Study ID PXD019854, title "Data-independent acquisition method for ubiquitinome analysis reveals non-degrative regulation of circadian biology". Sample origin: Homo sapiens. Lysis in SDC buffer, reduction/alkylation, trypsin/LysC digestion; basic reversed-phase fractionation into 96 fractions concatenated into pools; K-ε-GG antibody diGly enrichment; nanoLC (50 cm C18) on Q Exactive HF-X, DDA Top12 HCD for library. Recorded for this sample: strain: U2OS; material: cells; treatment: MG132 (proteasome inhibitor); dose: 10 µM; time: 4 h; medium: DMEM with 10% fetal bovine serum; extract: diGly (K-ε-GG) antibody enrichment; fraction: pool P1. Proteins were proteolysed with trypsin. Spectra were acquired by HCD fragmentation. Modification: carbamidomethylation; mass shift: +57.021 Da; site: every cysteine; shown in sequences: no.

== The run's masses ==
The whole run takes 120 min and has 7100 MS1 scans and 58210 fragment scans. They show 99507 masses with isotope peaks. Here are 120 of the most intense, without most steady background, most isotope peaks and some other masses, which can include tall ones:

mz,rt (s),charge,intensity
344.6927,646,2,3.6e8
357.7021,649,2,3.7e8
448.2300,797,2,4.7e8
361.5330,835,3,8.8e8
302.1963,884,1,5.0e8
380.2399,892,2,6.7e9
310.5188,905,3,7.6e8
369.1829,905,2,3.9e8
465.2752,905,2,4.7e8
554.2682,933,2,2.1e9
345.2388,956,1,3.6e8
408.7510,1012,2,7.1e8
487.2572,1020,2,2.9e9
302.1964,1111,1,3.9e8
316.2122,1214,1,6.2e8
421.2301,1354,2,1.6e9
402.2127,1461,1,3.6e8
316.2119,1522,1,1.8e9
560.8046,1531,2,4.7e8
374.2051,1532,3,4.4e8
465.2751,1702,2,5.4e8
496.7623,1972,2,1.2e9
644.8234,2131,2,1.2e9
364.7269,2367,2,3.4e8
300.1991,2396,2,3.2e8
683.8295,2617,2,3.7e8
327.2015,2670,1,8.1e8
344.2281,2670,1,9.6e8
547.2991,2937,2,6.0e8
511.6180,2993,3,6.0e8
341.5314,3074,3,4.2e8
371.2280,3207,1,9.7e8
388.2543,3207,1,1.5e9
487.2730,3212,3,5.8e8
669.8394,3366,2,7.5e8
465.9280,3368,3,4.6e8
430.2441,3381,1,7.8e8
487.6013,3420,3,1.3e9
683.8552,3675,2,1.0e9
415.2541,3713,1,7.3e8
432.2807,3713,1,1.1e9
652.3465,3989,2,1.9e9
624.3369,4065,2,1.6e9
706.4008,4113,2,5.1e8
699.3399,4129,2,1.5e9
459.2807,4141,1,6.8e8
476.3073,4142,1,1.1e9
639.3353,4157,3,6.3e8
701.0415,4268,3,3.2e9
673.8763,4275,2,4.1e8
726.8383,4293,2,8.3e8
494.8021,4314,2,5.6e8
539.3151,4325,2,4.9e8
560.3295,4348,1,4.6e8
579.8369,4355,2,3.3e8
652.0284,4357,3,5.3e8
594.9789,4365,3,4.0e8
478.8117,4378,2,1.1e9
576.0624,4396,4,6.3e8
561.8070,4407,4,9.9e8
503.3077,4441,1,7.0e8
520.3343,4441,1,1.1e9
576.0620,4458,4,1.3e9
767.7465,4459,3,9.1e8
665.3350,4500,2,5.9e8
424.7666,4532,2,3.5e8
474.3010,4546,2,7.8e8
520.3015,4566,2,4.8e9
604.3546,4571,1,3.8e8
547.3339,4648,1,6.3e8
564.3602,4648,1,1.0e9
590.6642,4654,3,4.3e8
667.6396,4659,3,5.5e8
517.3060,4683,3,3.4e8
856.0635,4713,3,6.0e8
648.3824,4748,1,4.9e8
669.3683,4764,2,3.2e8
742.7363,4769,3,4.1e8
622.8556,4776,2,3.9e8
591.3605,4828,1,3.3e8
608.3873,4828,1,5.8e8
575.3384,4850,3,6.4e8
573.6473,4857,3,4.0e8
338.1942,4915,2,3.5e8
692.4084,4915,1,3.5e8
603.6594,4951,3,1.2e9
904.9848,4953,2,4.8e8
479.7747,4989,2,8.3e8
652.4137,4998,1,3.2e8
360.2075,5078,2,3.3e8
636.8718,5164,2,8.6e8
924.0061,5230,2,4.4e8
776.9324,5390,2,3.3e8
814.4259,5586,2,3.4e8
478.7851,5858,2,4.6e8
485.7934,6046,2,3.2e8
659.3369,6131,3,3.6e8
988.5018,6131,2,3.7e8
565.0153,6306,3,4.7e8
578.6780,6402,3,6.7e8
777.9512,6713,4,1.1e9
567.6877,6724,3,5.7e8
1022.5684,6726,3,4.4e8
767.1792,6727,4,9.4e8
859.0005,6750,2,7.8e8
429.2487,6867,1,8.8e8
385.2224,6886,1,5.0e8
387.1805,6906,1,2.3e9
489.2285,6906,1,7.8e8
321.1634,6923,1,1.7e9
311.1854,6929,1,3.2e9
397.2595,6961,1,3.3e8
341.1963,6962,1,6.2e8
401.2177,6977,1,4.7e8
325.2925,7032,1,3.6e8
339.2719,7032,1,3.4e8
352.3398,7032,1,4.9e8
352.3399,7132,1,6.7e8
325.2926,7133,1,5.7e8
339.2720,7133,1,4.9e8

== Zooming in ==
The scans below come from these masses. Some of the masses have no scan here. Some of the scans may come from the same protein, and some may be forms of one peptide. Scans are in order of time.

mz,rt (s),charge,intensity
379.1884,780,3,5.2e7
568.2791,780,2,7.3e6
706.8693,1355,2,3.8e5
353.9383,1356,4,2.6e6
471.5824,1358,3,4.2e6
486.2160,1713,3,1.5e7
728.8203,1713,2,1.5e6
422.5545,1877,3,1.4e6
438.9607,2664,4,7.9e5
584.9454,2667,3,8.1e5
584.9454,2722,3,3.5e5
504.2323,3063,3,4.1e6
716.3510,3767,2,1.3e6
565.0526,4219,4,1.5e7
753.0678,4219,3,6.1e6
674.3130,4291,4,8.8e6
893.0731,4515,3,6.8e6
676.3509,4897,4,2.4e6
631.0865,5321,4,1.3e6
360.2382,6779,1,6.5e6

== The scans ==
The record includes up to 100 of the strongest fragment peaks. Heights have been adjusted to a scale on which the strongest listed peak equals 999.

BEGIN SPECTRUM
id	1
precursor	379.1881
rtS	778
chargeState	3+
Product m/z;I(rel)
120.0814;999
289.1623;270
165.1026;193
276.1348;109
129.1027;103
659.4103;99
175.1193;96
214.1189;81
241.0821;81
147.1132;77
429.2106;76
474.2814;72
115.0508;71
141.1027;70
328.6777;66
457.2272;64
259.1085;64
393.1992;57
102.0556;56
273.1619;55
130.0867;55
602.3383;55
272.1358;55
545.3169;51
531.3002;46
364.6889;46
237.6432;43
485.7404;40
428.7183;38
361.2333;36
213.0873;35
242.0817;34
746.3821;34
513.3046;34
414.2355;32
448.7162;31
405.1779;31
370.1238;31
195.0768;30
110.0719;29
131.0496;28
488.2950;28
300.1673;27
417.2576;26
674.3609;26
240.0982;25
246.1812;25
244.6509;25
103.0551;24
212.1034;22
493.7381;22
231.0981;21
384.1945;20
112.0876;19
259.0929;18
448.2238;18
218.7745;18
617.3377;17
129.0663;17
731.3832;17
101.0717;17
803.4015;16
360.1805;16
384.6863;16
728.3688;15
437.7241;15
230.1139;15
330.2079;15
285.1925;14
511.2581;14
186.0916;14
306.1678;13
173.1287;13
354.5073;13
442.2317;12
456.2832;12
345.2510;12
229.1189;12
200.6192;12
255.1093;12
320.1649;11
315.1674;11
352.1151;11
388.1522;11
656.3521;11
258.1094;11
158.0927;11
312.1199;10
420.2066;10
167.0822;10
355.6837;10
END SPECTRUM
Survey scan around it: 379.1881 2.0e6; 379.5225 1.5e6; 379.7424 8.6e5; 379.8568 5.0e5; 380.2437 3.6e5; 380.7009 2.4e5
Annotation: {"175.12": "y1", "289.16": "y2", "531.30": "y3", "602.34": "y4", "731.38": "y5", "276.13": "b2", "405.18": "b3", "158.09": "y1-NH3", "272.14": "y2-NH3", "485.74": "y7-H2O^2", "259.11": "b2-NH3", "388.15": "b3-NH3", "230.11": "internal-QE-CO", "231.10": "internal-EE-CO", "240.10": "internal-QE-H2O", "241.08": "internal-EE-H2O", "258.11": "internal-QE", "259.09": "internal-EE", "101.07": "immonium Q", "102.06": "immonium E", "112.09": "immonium R-NH3", "120.08": "immonium F"}
Top candidate: FQEEAK(+114.04)NR
Estimated confidence: almost certain
Not ruled out: n/a
From: Threonine--tRNA ligase 1, cytoplasmic (TARS1, P26639) (or a close relative)

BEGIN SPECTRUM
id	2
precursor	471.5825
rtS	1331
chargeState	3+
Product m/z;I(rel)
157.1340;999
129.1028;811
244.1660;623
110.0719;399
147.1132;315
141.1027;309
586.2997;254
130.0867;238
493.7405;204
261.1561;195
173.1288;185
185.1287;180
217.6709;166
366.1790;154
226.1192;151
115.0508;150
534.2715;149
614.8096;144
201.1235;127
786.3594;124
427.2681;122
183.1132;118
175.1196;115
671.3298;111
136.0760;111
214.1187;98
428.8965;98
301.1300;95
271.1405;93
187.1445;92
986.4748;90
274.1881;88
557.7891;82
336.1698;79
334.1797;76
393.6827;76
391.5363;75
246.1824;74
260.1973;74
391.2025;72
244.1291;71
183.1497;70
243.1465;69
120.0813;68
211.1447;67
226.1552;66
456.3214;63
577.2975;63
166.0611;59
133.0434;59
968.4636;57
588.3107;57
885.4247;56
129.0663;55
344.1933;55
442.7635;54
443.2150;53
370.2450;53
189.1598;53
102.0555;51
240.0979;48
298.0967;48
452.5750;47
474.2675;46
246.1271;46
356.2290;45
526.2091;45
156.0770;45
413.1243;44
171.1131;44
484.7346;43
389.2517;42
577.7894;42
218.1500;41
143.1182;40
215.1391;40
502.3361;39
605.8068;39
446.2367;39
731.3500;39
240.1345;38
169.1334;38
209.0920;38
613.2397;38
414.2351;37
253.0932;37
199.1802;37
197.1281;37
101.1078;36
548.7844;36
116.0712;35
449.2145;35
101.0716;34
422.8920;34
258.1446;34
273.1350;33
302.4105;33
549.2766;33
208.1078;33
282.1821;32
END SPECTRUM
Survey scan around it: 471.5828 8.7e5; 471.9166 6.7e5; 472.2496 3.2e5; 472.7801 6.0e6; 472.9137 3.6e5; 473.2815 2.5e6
Annotation: {"147.11": "y1", "261.16": "y2", "534.27": "y4", "671.33": "y5", "336.17": "y5^2", "786.36": "y6", "393.68": "y6^2", "885.42": "y7", "443.22": "y7^2", "986.47": "y8", "493.74": "y8^2", "614.81": "y9^2", "185.13": "b2", "427.27": "b3", "129.10": "y1-H2O", "130.09": "y1-NH3", "243.15": "y2-H2O", "244.13": "y2-NH3", "356.23": "y3-H2O", "968.46": "y8-H2O", "484.73": "y8-H2O^2", "605.81": "y9-H2O^2", "157.13": "a2", "413.12": "internal-DHC", "526.21": "internal-DHCL", "101.11": "immonium K", "110.07": "immonium H", "133.04": "immonium C(cam)"}
Top candidate: ALK(+114.04)TVDHCLNK
Estimated confidence: almost certain
Not ruled out: n/a
From: Nucleolar pre-ribosomal-associated protein 1 (URB1, O60287)

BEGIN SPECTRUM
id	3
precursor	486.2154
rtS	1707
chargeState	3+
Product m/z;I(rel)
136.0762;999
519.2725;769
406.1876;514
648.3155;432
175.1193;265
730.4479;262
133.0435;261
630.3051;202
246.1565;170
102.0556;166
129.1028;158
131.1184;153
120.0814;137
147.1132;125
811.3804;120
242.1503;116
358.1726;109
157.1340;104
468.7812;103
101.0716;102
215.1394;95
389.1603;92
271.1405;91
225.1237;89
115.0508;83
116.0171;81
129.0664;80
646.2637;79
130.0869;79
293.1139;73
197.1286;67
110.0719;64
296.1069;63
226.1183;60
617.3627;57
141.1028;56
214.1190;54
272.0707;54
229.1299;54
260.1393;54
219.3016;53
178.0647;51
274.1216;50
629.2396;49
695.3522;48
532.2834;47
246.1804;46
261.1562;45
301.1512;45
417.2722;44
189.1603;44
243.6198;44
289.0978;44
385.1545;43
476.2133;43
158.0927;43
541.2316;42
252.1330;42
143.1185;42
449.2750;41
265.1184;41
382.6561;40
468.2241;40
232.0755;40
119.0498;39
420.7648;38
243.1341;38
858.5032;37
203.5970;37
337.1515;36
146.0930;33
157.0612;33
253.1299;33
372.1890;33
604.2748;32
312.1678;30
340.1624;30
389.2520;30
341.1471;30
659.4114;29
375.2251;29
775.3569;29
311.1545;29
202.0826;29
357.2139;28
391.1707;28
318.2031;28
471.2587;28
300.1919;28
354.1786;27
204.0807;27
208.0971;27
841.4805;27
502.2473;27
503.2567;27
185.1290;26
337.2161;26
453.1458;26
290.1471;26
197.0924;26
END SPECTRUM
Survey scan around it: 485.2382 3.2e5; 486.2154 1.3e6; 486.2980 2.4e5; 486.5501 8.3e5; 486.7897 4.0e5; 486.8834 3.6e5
Annotation: {"175.12": "y1", "246.16": "y2", "406.19": "y3", "203.60": "y3^2", "519.27": "y4", "260.14": "y4^2", "648.32": "y5", "811.38": "y6", "358.17": "b2", "243.62": "b3^2", "646.26": "b4", "158.09": "y1-NH3", "229.13": "y2-NH3", "389.16": "y3-NH3", "502.25": "y4-NH3", "630.31": "y5-H2O", "541.23": "y8-H2O^2", "340.16": "b2-H2O", "341.15": "b2-NH3", "468.22": "b3-H2O", "629.24": "b4-NH3", "204.08": "internal-CA-CO", "215.14": "internal-EL-CO", "225.12": "internal-EL-H2O", "232.08": "internal-CA", "243.13": "internal-EL", "265.12": "internal-YE-CO", "274.12": "internal-LC", "289.10": "internal-QC", "293.11": "internal-YE", "453.15": "internal-CYE", "101.07": "immonium Q", "102.06": "immonium E", "133.04": "immonium C(cam)", "136.08": "immonium Y"}
Top candidate: DK(+114.04)QCYELCAR
Estimated confidence: almost certain
Not ruled out: n/a
From: Nucleolar pre-ribosomal-associated protein 1 (URB1, O60287)

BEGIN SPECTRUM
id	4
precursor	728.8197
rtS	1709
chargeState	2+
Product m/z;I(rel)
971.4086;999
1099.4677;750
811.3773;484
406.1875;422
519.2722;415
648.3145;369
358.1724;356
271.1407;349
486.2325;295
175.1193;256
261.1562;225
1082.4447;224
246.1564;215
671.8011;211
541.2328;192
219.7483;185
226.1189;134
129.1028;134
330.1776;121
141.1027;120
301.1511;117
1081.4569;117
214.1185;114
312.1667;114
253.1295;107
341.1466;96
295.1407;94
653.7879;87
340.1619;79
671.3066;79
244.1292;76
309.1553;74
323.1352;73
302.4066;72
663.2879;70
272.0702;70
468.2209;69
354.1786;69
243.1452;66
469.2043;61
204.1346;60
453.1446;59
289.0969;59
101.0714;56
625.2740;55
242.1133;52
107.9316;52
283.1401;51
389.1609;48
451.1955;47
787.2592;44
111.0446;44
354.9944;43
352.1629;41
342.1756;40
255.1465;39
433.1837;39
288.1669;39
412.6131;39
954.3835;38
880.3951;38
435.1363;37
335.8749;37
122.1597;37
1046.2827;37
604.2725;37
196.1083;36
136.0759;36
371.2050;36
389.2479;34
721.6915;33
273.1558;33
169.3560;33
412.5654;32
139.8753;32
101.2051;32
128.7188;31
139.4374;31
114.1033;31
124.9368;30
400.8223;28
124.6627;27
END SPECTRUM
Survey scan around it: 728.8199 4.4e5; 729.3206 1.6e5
The same neutral mass as scan 3, in a different charge state and at about the same time. Shared peaks include that scan's b2, y1, y2, y3, y4, y5 and y6.
Annotation: {"175.12": "y1", "246.16": "y2", "406.19": "y3", "519.27": "y4", "648.31": "y5", "811.38": "y6", "971.41": "y7", "1099.47": "y8", "671.31": "y9^2", "358.17": "b2", "486.23": "b3", "389.16": "y3-NH3", "954.38": "y7-NH3", "1081.46": "y8-H2O", "1082.44": "y8-NH3", "541.23": "y8-H2O^2", "340.16": "b2-H2O", "341.15": "b2-NH3", "468.22": "b3-H2O", "469.20": "b3-NH3", "330.18": "a2", "289.10": "internal-QC", "371.21": "internal-K(+114.04)Q", "435.14": "internal-CYE-H2O", "453.14": "internal-CYE", "101.07": "immonium Q", "136.08": "immonium Y"}
Top candidate: DK(+114.04)QCYELCAR
Estimated confidence: almost certain
Not ruled out: n/a
From: Nucleolar pre-ribosomal-associated protein 1 (URB1, O60287)

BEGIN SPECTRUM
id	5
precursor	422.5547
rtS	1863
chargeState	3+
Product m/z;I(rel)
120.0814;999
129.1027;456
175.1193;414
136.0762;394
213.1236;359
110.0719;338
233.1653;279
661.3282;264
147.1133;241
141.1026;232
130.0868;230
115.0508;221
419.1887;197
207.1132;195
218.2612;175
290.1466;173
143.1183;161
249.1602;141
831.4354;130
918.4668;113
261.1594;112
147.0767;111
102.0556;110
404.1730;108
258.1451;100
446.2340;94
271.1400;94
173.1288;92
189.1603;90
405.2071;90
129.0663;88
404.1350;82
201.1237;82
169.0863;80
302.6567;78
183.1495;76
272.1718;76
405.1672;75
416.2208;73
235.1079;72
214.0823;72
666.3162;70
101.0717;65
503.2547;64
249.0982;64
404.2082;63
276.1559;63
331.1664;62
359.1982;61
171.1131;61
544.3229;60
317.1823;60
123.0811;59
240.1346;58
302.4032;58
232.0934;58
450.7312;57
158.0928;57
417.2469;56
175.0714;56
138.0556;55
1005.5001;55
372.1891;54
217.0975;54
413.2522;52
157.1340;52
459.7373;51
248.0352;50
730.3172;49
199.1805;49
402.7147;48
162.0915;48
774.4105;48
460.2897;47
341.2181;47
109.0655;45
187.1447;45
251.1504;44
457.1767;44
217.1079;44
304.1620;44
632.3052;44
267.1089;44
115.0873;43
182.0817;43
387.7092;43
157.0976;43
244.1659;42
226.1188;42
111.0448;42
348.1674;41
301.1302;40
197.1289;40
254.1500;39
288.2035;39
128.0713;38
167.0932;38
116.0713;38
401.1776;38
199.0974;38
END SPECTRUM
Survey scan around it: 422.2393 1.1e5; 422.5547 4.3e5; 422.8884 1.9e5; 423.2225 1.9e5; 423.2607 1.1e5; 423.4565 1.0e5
Annotation: {"175.12": "y1", "290.15": "y2", "419.19": "y3", "661.33": "y4", "331.17": "y4^2", "774.41": "y5", "387.71": "y5^2", "831.44": "y6", "416.22": "y6^2", "918.47": "y7", "459.74": "y7^2", "1005.50": "y8", "503.25": "y8^2", "261.16": "b2", "158.09": "y1-NH3", "401.18": "y3-H2O", "450.73": "y7-H2O^2", "233.17": "a2", "214.08": "internal-SSG-H2O", "232.09": "internal-SSG", "240.13": "internal-SGI-H2O", "258.15": "internal-SGI", "413.25": "internal-GIK(+114.04)", "102.06": "immonium E", "120.08": "immonium F"}
Top candidate: IFSSGIK(+114.04)EDR
Estimated confidence: almost certain
Not ruled out: n/a
From: Nucleolar pre-ribosomal-associated protein 1 (URB1, O60287)

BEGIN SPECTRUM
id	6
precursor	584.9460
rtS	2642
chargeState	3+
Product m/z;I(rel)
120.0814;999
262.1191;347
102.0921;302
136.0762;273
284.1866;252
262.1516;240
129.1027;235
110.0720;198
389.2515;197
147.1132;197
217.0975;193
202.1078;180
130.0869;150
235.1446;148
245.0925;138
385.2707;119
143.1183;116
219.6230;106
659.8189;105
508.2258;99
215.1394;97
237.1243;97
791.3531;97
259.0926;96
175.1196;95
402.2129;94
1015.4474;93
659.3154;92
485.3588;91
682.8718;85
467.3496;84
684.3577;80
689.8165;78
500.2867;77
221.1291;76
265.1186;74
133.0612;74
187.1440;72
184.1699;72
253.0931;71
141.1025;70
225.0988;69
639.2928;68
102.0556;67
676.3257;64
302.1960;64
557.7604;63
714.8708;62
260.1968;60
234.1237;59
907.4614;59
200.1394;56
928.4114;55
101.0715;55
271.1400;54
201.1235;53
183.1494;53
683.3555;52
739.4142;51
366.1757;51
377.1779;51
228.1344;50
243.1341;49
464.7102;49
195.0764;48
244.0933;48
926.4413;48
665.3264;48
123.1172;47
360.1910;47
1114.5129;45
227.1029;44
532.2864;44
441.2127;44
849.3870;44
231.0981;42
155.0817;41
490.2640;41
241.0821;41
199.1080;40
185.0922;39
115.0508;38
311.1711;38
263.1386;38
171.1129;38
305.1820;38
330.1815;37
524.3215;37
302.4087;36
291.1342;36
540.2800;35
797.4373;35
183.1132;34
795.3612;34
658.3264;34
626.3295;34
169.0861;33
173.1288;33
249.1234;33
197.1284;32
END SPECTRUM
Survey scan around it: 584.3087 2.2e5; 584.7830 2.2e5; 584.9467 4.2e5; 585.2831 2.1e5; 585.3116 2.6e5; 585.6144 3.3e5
Annotation: {"147.11": "y1", "389.25": "y2", "676.33": "y5", "791.35": "y6", "928.41": "y7", "464.71": "y7^2", "1015.45": "y8", "508.23": "y8^2", "1114.51": "y9", "557.76": "y9^2", "639.29": "y10^2", "689.82": "y11^2", "262.12": "b2", "129.10": "y1-H2O", "130.09": "y1-NH3", "245.09": "b2-NH3", "234.12": "a2", "110.07": "immonium H", "120.08": "immonium F", "136.08": "immonium Y"}
Top candidate: FNLTYVSHDGDDK(+114.04)K
Estimated confidence: almost certain
Not ruled out: n/a
From: Threonine--tRNA ligase 1, cytoplasmic (TARS1, P26639)

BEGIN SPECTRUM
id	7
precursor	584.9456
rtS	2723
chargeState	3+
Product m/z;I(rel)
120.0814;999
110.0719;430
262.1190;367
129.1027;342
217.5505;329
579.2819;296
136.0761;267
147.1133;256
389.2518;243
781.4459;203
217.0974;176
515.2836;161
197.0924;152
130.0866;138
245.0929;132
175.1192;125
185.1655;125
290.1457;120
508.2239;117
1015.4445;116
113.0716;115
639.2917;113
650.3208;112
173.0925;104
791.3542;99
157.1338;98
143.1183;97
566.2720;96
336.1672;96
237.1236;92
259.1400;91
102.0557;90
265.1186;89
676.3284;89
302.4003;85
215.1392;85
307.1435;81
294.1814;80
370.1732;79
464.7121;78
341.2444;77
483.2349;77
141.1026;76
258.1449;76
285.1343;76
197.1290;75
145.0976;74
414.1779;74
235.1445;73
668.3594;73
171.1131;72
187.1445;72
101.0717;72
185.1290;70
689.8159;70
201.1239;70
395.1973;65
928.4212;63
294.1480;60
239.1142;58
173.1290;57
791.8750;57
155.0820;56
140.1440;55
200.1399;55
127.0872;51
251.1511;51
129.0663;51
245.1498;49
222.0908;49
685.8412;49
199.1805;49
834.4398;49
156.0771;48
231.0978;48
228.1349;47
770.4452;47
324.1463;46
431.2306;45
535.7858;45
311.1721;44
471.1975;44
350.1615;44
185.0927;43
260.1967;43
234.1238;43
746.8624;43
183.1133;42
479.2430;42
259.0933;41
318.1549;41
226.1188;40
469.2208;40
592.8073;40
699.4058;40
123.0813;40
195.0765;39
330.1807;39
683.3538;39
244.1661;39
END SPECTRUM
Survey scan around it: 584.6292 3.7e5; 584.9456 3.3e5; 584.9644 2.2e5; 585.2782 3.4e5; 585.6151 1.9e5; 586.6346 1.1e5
The same precursor as scan 6. The peaks in common include that scan's y5, y6, y7, y7^2, y8, y8^2, y10^2 and y11^2.
Annotation: {"147.11": "y1", "389.25": "y2", "676.33": "y5", "791.35": "y6", "928.42": "y7", "464.71": "y7^2", "1015.44": "y8", "508.22": "y8^2", "639.29": "y10^2", "689.82": "y11^2", "262.12": "b2", "129.10": "y1-H2O", "130.09": "y1-NH3", "245.09": "b2-NH3", "234.12": "a2", "110.07": "immonium H", "120.08": "immonium F", "136.08": "immonium Y"}
Top candidate: FNLTYVSHDGDDK(+114.04)K
Estimated confidence: almost certain
Not ruled out: n/a
From: Threonine--tRNA ligase 1, cytoplasmic (TARS1, P26639)

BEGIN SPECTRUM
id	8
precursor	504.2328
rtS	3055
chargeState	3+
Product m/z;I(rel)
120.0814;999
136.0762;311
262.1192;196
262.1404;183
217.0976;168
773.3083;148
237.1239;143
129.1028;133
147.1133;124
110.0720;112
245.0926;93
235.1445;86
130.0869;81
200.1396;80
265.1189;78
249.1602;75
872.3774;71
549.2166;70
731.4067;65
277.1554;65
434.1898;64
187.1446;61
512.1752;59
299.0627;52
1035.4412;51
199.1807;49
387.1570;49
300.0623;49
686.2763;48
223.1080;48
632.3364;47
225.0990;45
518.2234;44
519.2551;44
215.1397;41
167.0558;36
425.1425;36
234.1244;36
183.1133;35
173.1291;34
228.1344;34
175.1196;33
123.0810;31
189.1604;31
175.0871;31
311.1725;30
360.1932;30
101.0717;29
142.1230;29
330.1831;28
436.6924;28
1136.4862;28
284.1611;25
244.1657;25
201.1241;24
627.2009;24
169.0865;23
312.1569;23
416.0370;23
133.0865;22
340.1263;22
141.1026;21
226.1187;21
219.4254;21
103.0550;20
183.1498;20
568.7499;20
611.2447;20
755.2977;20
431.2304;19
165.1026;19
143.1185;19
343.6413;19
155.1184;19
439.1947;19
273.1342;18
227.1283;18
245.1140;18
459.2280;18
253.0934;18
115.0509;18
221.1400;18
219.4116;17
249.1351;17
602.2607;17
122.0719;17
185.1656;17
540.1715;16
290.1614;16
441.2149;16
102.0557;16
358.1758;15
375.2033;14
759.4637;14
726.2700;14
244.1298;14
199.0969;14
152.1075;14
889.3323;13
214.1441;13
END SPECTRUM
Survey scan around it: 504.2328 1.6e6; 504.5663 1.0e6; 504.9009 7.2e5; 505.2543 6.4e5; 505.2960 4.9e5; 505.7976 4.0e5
Relative to scan 7, this peptide measures about 242.14 Da lighter. Recurring here: scan 7's b2 and y1. Shifted by that mass, divided by the ion's charge: that scan's y5 to 434.19 (y4 here), y6 to 549.22 (y5 here), y7 to 686.28 (y6 here), y7^2 to 343.64 (y6^2 here), y8 to 773.31 (y7 here).
Annotation: {"147.11": "y1", "262.14": "y2", "434.19": "y4", "549.22": "y5", "686.28": "y6", "343.64": "y6^2", "773.31": "y7", "387.16": "y7^2", "872.38": "y8", "436.69": "y8^2", "1035.44": "y9", "518.22": "y9^2", "1136.49": "y10", "568.75": "y10^2", "262.12": "b2", "375.20": "b3", "129.10": "y1-H2O", "130.09": "y1-NH3", "244.13": "y2-H2O", "245.11": "y2-NH3", "755.30": "y7-H2O", "245.09": "b2-NH3", "358.18": "b3-NH3", "459.23": "b4-NH3", "234.12": "a2", "187.14": "internal-LT-CO", "200.14": "internal-NL-CO", "215.14": "internal-LT", "225.10": "internal-SH", "228.13": "internal-NL", "237.12": "internal-TY-CO", "253.09": "internal-HD", "265.12": "internal-TY", "340.13": "internal-SHD", "425.14": "internal-HDGD", "439.19": "internal-VSHD", "110.07": "immonium H", "120.08": "immonium F", "136.08": "immonium Y"}
Top candidate: FNLTYVSHDGDDK
Estimated confidence: almost certain
Not ruled out: n/a
From: Threonine--tRNA ligase 1, cytoplasmic (TARS1, P26639)

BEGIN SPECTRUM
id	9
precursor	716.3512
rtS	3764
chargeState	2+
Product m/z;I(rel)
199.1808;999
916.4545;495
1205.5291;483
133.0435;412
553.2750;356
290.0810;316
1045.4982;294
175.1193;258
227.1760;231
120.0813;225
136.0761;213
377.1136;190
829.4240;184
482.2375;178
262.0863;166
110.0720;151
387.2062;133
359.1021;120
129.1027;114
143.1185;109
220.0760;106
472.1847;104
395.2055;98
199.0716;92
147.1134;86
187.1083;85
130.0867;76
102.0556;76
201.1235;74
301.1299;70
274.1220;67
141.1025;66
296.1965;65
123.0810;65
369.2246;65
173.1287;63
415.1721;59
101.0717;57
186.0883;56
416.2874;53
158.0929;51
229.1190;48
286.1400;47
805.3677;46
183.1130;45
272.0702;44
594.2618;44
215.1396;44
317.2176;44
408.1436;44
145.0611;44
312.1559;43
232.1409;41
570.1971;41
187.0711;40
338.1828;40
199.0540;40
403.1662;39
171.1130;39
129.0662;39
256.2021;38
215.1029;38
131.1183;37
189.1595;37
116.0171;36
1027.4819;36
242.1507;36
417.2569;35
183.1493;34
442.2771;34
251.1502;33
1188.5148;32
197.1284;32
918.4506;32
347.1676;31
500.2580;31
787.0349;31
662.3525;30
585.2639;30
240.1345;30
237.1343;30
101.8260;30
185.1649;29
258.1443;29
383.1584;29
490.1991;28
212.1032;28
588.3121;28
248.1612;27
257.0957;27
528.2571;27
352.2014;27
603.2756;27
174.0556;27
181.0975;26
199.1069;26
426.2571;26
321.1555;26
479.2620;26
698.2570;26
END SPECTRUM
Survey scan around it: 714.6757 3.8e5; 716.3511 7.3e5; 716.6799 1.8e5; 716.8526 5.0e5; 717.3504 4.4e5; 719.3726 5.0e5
Annotation: {"175.12": "y1", "338.18": "y2", "395.21": "y3", "482.24": "y4", "553.28": "y5", "829.42": "y7", "916.45": "y8", "1045.50": "y9", "1205.53": "y10", "227.18": "b2", "387.21": "b3", "158.09": "y1-NH3", "321.16": "y2-NH3", "1027.48": "y9-H2O", "594.26": "y10-H2O^2", "199.18": "a2", "145.06": "internal-SG", "173.13": "internal-SL-CO", "183.11": "internal-SL-H2O", "201.12": "internal-SL", "262.09": "internal-CE-CO", "272.07": "internal-CE-H2O", "274.12": "internal-IC", "290.08": "internal-CE", "359.10": "internal-CES-H2O", "377.11": "internal-CES", "403.17": "internal-ICE", "490.20": "internal-ICES", "102.06": "immonium E", "133.04": "immonium C(cam)", "136.08": "immonium Y"}
Top candidate: LICESLYASGYR
Estimated confidence: almost certain
Not ruled out: n/a
From: Nucleolar pre-ribosomal-associated protein 1 (URB1, O60287)

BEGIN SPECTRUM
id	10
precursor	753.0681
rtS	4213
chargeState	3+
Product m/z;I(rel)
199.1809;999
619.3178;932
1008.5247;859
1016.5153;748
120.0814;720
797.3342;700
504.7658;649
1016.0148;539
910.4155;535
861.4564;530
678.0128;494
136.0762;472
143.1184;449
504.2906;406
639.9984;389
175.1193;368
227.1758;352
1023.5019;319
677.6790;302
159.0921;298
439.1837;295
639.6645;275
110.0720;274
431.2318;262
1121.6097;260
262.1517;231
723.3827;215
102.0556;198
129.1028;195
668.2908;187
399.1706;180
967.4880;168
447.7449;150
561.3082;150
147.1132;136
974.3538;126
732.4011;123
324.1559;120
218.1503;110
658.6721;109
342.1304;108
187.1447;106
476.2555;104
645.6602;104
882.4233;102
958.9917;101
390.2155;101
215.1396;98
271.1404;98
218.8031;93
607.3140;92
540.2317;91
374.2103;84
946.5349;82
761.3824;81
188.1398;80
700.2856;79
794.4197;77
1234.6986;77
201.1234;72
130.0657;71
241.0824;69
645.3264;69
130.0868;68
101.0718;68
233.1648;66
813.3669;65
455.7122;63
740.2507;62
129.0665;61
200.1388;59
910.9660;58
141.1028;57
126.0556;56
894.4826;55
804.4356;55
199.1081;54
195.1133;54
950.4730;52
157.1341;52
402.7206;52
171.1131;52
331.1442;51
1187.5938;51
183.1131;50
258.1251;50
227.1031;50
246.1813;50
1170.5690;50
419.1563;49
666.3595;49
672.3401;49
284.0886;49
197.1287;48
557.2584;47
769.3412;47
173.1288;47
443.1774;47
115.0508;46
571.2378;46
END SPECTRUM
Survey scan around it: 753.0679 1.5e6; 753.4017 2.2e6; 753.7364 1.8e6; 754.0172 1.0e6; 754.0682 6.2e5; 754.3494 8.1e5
Annotation: {"175.12": "y1", "262.15": "y2", "504.29": "y3", "619.32": "y4", "861.46": "y5", "431.23": "y5^2", "1008.52": "y6", "504.77": "y6^2", "1121.61": "y7", "561.31": "y7^2", "1234.70": "y8", "967.49": "y14^2", "645.33": "y14^3", "1016.01": "y15^2", "677.68": "y15^3", "227.18": "b2", "1023.50": "b9", "199.18": "a2", "195.11": "internal-PP", "199.11": "internal-PE-CO", "227.10": "internal-PE", "324.16": "internal-PPE", "342.13": "internal-PED", "390.22": "internal-FK(+114.04)", "439.18": "internal-PPED", "443.18": "internal-PEDT", "540.23": "internal-PPEDT", "571.24": "internal-PEDTQ", "668.29": "internal-PPEDTQ", "700.29": "internal-PEDTQE", "101.07": "immonium Q", "102.06": "immonium E", "120.08": "immonium F", "645.66": "y14^3 M+1", "678.01": "y15^3 M+1", "1016.52": "y15^2 M+1"}
Top candidate: LLPPEDTQELIFK(+114.04)DK(+114.04)SR
Estimated confidence: highly likely
Not ruled out: n/a
From: Nucleolar pre-ribosomal-associated protein 1 (URB1, O60287)

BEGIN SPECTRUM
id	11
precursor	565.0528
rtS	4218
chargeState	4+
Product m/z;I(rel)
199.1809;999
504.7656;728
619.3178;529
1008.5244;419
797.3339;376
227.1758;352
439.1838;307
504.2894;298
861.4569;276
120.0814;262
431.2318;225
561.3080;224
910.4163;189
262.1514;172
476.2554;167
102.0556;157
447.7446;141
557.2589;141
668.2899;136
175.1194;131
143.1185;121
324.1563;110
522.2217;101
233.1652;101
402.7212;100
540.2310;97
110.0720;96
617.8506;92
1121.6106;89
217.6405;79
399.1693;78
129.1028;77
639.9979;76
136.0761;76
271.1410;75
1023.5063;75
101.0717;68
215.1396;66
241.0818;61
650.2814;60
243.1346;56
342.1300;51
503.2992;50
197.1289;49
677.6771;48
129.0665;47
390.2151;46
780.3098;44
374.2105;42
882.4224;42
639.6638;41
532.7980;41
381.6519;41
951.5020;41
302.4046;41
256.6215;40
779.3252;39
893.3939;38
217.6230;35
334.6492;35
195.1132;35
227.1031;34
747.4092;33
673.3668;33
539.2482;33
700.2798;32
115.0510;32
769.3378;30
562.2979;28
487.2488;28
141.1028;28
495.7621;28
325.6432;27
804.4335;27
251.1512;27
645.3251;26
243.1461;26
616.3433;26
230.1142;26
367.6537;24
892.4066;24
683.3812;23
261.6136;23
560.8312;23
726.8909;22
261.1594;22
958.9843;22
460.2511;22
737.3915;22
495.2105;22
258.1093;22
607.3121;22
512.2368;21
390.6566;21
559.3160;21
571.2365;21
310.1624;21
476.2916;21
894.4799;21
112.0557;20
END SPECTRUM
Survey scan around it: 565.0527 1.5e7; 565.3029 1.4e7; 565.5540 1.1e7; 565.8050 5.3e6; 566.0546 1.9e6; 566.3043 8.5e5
The same neutral mass as scan 10, at another charge and at about the same time. Recurring here: that scan's y5, y5^2, y6, y6^2, y7, y7^2, y14^3 and y15^3.
Annotation: {"175.12": "y1", "262.15": "y2", "504.29": "y3", "619.32": "y4", "310.16": "y4^2", "861.46": "y5", "431.23": "y5^2", "1008.52": "y6", "504.77": "y6^2", "1121.61": "y7", "561.31": "y7^2", "617.85": "y8^2", "645.33": "y14^3", "677.68": "y15^3", "227.18": "b2", "1023.51": "b9", "495.76": "y6-H2O^2", "673.37": "y9-H2O^2", "737.39": "y10-H2O^2", "199.18": "a2", "195.11": "internal-PP", "215.14": "internal-EL-CO", "227.10": "internal-PE", "230.11": "internal-TQ", "233.17": "internal-IF-CO", "243.13": "internal-EL", "258.11": "internal-QE", "261.16": "internal-IF", "324.16": "internal-PPE", "342.13": "internal-PED", "390.22": "internal-FK(+114.04)", "439.18": "internal-PPED", "503.30": "internal-IFK(+114.04)", "540.23": "internal-PPEDT", "571.24": "internal-PEDTQ", "668.29": "internal-PPEDTQ", "700.28": "internal-PEDTQE", "101.07": "immonium Q", "102.06": "immonium E", "120.08": "immonium F"}
Top candidate: LLPPEDTQELIFK(+114.04)DK(+114.04)SR
Estimated confidence: highly likely
Not ruled out: n/a
From: Nucleolar pre-ribosomal-associated protein 1 (URB1, O60287)

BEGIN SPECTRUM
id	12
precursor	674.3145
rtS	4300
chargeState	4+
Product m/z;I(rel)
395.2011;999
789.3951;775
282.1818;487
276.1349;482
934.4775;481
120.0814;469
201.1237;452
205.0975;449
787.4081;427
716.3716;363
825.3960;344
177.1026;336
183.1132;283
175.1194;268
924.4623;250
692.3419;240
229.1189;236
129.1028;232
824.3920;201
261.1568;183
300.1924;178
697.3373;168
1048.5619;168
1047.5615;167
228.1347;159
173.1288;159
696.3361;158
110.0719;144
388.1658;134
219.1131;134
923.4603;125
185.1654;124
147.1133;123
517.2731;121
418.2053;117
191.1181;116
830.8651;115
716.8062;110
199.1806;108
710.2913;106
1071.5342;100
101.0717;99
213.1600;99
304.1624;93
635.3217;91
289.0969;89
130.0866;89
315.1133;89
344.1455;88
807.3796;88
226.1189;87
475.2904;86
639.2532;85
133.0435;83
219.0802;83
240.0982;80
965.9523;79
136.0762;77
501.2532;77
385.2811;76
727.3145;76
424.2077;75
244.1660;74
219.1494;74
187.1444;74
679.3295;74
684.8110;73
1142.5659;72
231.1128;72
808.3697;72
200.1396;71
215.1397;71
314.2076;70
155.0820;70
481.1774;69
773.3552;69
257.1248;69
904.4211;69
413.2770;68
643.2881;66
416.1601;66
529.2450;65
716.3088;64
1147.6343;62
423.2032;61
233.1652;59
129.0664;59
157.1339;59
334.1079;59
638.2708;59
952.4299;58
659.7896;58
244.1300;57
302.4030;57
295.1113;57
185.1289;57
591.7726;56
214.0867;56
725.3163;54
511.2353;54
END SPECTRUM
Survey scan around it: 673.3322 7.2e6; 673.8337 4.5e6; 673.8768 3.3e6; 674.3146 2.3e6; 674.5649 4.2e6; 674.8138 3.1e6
Annotation: {"147.11": "y1", "261.16": "y2", "475.29": "y4", "635.32": "y5", "692.34": "y6", "789.40": "y7", "395.20": "y7^2", "904.42": "y8", "257.12": "b2", "727.31": "b6", "725.32": "b11^2", "129.10": "y1-H2O", "130.09": "y1-NH3", "244.13": "y2-NH3", "240.10": "b2-NH3", "638.27": "b5-H2O", "639.25": "b5-NH3", "710.29": "b6-NH3", "952.43": "b7-NH3", "716.31": "b11-H2O^2", "716.81": "b11-NH3^2", "830.87": "b13-NH3^2", "101.07": "a1", "315.11": "internal-PGC", "334.11": "internal-M(+15.99)AD", "344.15": "internal-DID", "416.16": "internal-PGCT", "481.18": "internal-FM(+15.99)AD", "529.25": "internal-PGCTL", "643.29": "internal-PGCTLN", "110.07": "immonium H", "120.08": "immonium F", "133.04": "immonium C(cam)"}
Top candidate: QQFHDAK(+114.04)FM(+15.99)ADIDLDPGCTLNK
Estimated confidence: highly likely
Not ruled out: n/a
From: Threonine--tRNA ligase 1, cytoplasmic (TARS1, P26639)
Further peaks fit a co-eluting peptide: VTVLFAGQNIER (2+), giving y1 175.12, b2 201.12, b3 300.19, y2 304.16, b4 413.28, y6 716.37, y7 787.41, y8 934.48, y9 1047.56

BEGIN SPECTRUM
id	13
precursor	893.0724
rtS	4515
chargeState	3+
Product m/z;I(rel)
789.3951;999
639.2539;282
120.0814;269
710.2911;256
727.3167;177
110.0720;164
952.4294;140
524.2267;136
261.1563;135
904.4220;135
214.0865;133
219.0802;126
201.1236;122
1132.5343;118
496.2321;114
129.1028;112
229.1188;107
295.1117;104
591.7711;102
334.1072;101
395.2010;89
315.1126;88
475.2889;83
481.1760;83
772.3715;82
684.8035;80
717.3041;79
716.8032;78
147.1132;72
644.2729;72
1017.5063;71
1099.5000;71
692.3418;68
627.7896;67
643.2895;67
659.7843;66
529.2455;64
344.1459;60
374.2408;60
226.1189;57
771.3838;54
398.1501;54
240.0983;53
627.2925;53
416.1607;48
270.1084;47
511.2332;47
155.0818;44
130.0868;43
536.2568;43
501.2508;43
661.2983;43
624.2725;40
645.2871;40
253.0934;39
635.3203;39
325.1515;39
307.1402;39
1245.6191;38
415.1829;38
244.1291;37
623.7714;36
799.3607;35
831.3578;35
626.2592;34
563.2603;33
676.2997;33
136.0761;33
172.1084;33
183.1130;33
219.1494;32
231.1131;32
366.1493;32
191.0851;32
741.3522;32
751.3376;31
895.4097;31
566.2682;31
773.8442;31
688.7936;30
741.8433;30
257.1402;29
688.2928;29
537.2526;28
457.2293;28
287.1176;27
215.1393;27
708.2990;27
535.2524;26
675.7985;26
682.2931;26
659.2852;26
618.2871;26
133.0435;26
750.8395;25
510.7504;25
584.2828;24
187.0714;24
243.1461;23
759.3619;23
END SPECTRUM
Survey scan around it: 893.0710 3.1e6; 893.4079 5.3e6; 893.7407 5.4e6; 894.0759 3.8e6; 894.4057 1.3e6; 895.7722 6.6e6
Against scan 12, this peptide measures about 17.03 Da lighter. The peaks in common include scan 12's y1, y2, y4, y5, y6, y7, y7^2 and y8. Shifted by that mass, divided by the ion's charge: scan 12's b2 to 240.10, b6 to 710.29, b11^2 to 716.80.
Annotation: {"147.11": "y1", "261.16": "y2", "374.24": "y3", "475.29": "y4", "635.32": "y5", "692.34": "y6", "789.40": "y7", "395.20": "y7^2", "904.42": "y8", "1017.51": "y9", "1132.53": "y10", "1245.62": "y11", "240.10": "b2", "524.23": "b4", "639.25": "b5", "710.29": "b6", "952.43": "b7", "1099.50": "b8", "623.77": "b9^2", "659.29": "b10^2", "716.80": "b11^2", "129.10": "y1-H2O", "130.09": "y1-NH3", "243.15": "y2-H2O", "244.13": "y2-NH3", "618.29": "y5-NH3", "771.38": "y7-H2O", "772.37": "y7-NH3", "496.23": "a4", "682.29": "a6", "155.08": "internal-PG", "187.07": "internal-DA", "191.09": "internal-M(+15.99)A-CO", "201.12": "internal-DI-CO", "215.14": "internal-TL", "219.08": "internal-M(+15.99)A", "229.12": "internal-DI", "253.09": "internal-HD", "270.11": "internal-DPG", "295.11": "internal-FM(+15.99)", "315.11": "internal-PGC", "334.11": "internal-M(+15.99)AD", "344.15": "internal-DID", "366.15": "internal-FM(+15.99)A", "415.18": "internal-ADID", "416.16": "internal-PGCT", "457.23": "internal-DIDL", "481.18": "internal-FM(+15.99)AD", "529.25": "internal-PGCTL", "537.25": "internal-K(+114.04)FM(+15.99)", "566.27": "internal-HDAK(+114.04)", "643.29": "internal-PGCTLN", "110.07": "immonium H", "120.08": "immonium F", "133.04": "immonium C(cam)", "624.27": "b9^2 M+1", "717.30": "b11^2 M+1"}
Top candidate: (-17.03)-QQFHDAK(+114.04)FM(+15.99)ADIDLDPGCTLNK
Estimated confidence: almost certain
Not ruled out: n/a
From: Threonine--tRNA ligase 1, cytoplasmic (TARS1, P26639)

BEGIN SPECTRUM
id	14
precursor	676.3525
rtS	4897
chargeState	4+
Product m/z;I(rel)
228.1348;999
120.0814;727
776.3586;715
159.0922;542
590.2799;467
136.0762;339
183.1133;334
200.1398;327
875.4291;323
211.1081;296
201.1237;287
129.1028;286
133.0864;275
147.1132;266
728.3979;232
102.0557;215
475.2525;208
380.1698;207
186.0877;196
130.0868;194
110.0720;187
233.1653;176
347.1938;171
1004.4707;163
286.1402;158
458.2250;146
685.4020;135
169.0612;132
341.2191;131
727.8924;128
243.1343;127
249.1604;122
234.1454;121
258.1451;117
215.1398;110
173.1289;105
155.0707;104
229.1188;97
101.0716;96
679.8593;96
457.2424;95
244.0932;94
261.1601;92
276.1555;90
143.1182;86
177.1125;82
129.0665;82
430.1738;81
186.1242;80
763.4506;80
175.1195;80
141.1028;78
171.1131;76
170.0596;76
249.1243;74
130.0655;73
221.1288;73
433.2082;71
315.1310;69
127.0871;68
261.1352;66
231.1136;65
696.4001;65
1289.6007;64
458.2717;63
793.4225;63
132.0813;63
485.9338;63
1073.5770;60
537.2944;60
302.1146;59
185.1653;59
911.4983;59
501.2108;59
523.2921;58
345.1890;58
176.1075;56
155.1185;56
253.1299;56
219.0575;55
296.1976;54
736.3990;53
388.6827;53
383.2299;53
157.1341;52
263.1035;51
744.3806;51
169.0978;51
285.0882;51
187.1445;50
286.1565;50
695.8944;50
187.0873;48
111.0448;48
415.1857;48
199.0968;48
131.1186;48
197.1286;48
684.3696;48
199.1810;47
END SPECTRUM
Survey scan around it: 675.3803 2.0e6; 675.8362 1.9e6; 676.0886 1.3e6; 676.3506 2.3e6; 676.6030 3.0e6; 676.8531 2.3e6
Annotation: {"147.11": "y1", "276.16": "y2", "347.19": "y3", "475.25": "y4", "590.28": "y5", "776.36": "y6", "388.68": "y6^2", "875.43": "y7", "1004.47": "y8", "1289.60": "y11", "228.13": "b2", "341.22": "b3", "685.40": "b6", "911.50": "b8", "793.42": "b13^2", "129.10": "y1-H2O", "130.09": "y1-NH3", "258.15": "y2-H2O", "457.24": "y4-H2O", "458.23": "y4-NH3", "380.17": "y6-NH3^2", "211.11": "b2-NH3", "200.14": "a2", "143.12": "internal-LG-CO", "171.11": "internal-LG", "173.13": "internal-LS-CO", "183.11": "internal-LS-H2O", "201.12": "internal-LS", "215.14": "internal-IE-CO", "229.12": "internal-DI", "233.17": "internal-FL-CO", "243.13": "internal-IE", "244.09": "internal-DQ", "261.16": "internal-FL", "286.14": "internal-LGD", "286.16": "internal-VW", "302.11": "internal-WD", "315.13": "internal-DQA", "345.19": "internal-STR", "415.19": "internal-GDIE", "430.17": "internal-WDQ", "433.21": "internal-FLGD", "458.27": "internal-LSTR", "501.21": "internal-WDQA", "101.07": "immonium Q", "102.06": "immonium E", "120.08": "immonium F", "159.09": "immonium W"}
Top candidate: LNLSTRPEK(+114.04)FLGDIEVWDQAEK
Estimated confidence: almost certain
Not ruled out: n/a
From: Threonine--tRNA ligase 1, cytoplasmic (TARS1, P26639)

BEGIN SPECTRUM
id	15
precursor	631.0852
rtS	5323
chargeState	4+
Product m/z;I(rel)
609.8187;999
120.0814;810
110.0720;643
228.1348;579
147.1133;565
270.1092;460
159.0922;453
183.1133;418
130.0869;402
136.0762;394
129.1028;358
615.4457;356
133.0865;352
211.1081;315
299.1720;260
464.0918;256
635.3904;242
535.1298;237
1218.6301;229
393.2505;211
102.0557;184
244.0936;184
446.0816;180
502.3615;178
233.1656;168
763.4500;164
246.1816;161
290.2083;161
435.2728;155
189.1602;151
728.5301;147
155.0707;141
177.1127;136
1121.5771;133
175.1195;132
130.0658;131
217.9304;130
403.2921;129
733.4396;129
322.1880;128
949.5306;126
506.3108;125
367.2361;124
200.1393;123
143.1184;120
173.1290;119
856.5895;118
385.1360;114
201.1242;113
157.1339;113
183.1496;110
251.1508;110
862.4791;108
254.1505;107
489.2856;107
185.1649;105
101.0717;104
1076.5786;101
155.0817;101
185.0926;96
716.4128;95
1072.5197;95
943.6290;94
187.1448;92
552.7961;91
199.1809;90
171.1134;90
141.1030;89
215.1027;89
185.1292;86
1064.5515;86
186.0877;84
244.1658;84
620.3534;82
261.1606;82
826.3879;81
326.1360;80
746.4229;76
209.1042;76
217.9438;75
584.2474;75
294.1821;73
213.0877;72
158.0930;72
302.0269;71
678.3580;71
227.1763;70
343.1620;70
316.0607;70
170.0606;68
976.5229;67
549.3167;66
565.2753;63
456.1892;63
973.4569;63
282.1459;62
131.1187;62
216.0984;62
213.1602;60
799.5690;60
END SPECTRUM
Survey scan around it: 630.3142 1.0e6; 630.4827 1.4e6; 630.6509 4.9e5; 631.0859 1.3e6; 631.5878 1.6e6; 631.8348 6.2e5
Annotation: {"147.11": "y1", "246.18": "y2", "393.25": "y3", "635.39": "y4", "763.45": "y5", "949.53": "y6", "1064.55": "y7", "1121.58": "y8", "1218.63": "y9", "609.82": "y9^2", "228.13": "b2", "299.17": "b3", "733.44": "b7", "129.10": "y1-H2O", "130.09": "y1-NH3", "746.42": "y5-NH3", "211.11": "b2-NH3", "282.15": "b3-NH3", "716.41": "b7-NH3", "200.14": "a2", "155.08": "internal-PG", "157.13": "internal-AL-CO", "158.09": "internal-NA-CO", "185.09": "internal-DP-CO", "185.13": "internal-AL", "186.09": "internal-NA", "199.18": "internal-LL-CO", "209.10": "internal-HA", "213.09": "internal-DP", "215.10": "internal-VD", "216.10": "internal-NE-CO", "227.18": "internal-LL", "244.09": "internal-NE", "251.15": "internal-LH", "270.11": "internal-DPG", "322.19": "internal-LHA", "343.16": "internal-NEV", "385.14": "internal-DPGD", "435.27": "internal-ALLH", "456.19": "internal-PGDW", "489.29": "internal-K(+114.04)FV", "584.25": "internal-PGDWQ", "826.39": "internal-PGDWQK(+114.04)", "101.07": "immonium Q", "102.06": "immonium E", "110.07": "immonium H", "120.08": "immonium F", "159.09": "immonium W"}
Top candidate: LNALLHALNEVDPGDWQK(+114.04)FVK
Estimated confidence: almost certain
Not ruled out: n/a
From: Nucleolar pre-ribosomal-associated protein 1 (URB1, O60287)

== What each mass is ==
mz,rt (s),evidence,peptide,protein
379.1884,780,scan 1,FQEEAK(+114.04)NR,TARS1 (or a close relative)
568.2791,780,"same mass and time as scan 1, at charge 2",FQEEAK(+114.04)NR,TARS1 (or a close relative)
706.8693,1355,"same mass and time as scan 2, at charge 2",ALK(+114.04)TVDHCLNK,URB1
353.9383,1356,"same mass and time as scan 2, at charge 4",ALK(+114.04)TVDHCLNK,URB1
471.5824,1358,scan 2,ALK(+114.04)TVDHCLNK,URB1
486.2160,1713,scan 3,DK(+114.04)QCYELCAR,URB1
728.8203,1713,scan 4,DK(+114.04)QCYELCAR,URB1
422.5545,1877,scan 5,IFSSGIK(+114.04)EDR,URB1
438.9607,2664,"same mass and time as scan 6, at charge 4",FNLTYVSHDGDDK(+114.04)K,TARS1
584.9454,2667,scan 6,FNLTYVSHDGDDK(+114.04)K,TARS1
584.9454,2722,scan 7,FNLTYVSHDGDDK(+114.04)K,TARS1
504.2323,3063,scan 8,FNLTYVSHDGDDK,TARS1
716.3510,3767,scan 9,LICESLYASGYR,URB1
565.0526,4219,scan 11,LLPPEDTQELIFK(+114.04)DK(+114.04)SR,URB1
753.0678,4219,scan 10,LLPPEDTQELIFK(+114.04)DK(+114.04)SR,URB1
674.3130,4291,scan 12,QQFHDAK(+114.04)FM(+15.99)ADIDLDPGCTLNK,TARS1
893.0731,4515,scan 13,(-17.03)-QQFHDAK(+114.04)FM(+15.99)ADIDLDPGCTLNK,TARS1
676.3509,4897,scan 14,LNLSTRPEK(+114.04)FLGDIEVWDQAEK,TARS1
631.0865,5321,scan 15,LNALLHALNEVDPGDWQK(+114.04)FVK,URB1
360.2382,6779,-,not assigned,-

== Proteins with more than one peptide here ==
- Scans 1, 6, 7, 8, 12, 13 and 14: 5 peptides of Threonine--tRNA ligase 1, cytoplasmic (TARS1, P26639). These scans cover residues 314-321, 496-517, 571-584 and 639-660 of its 723 residues. 1 of the peptides could also come from a close relative.
- Scans 2, 3, 4, 5, 9, 10, 11 and 15: 6 peptides of Nucleolar pre-ribosomal-associated protein 1 (URB1, O60287). These scans cover residues 134-145, 227-236, 466-476, 1415-1435, 1615-1631 and 1798-1807 of its 2271 residues.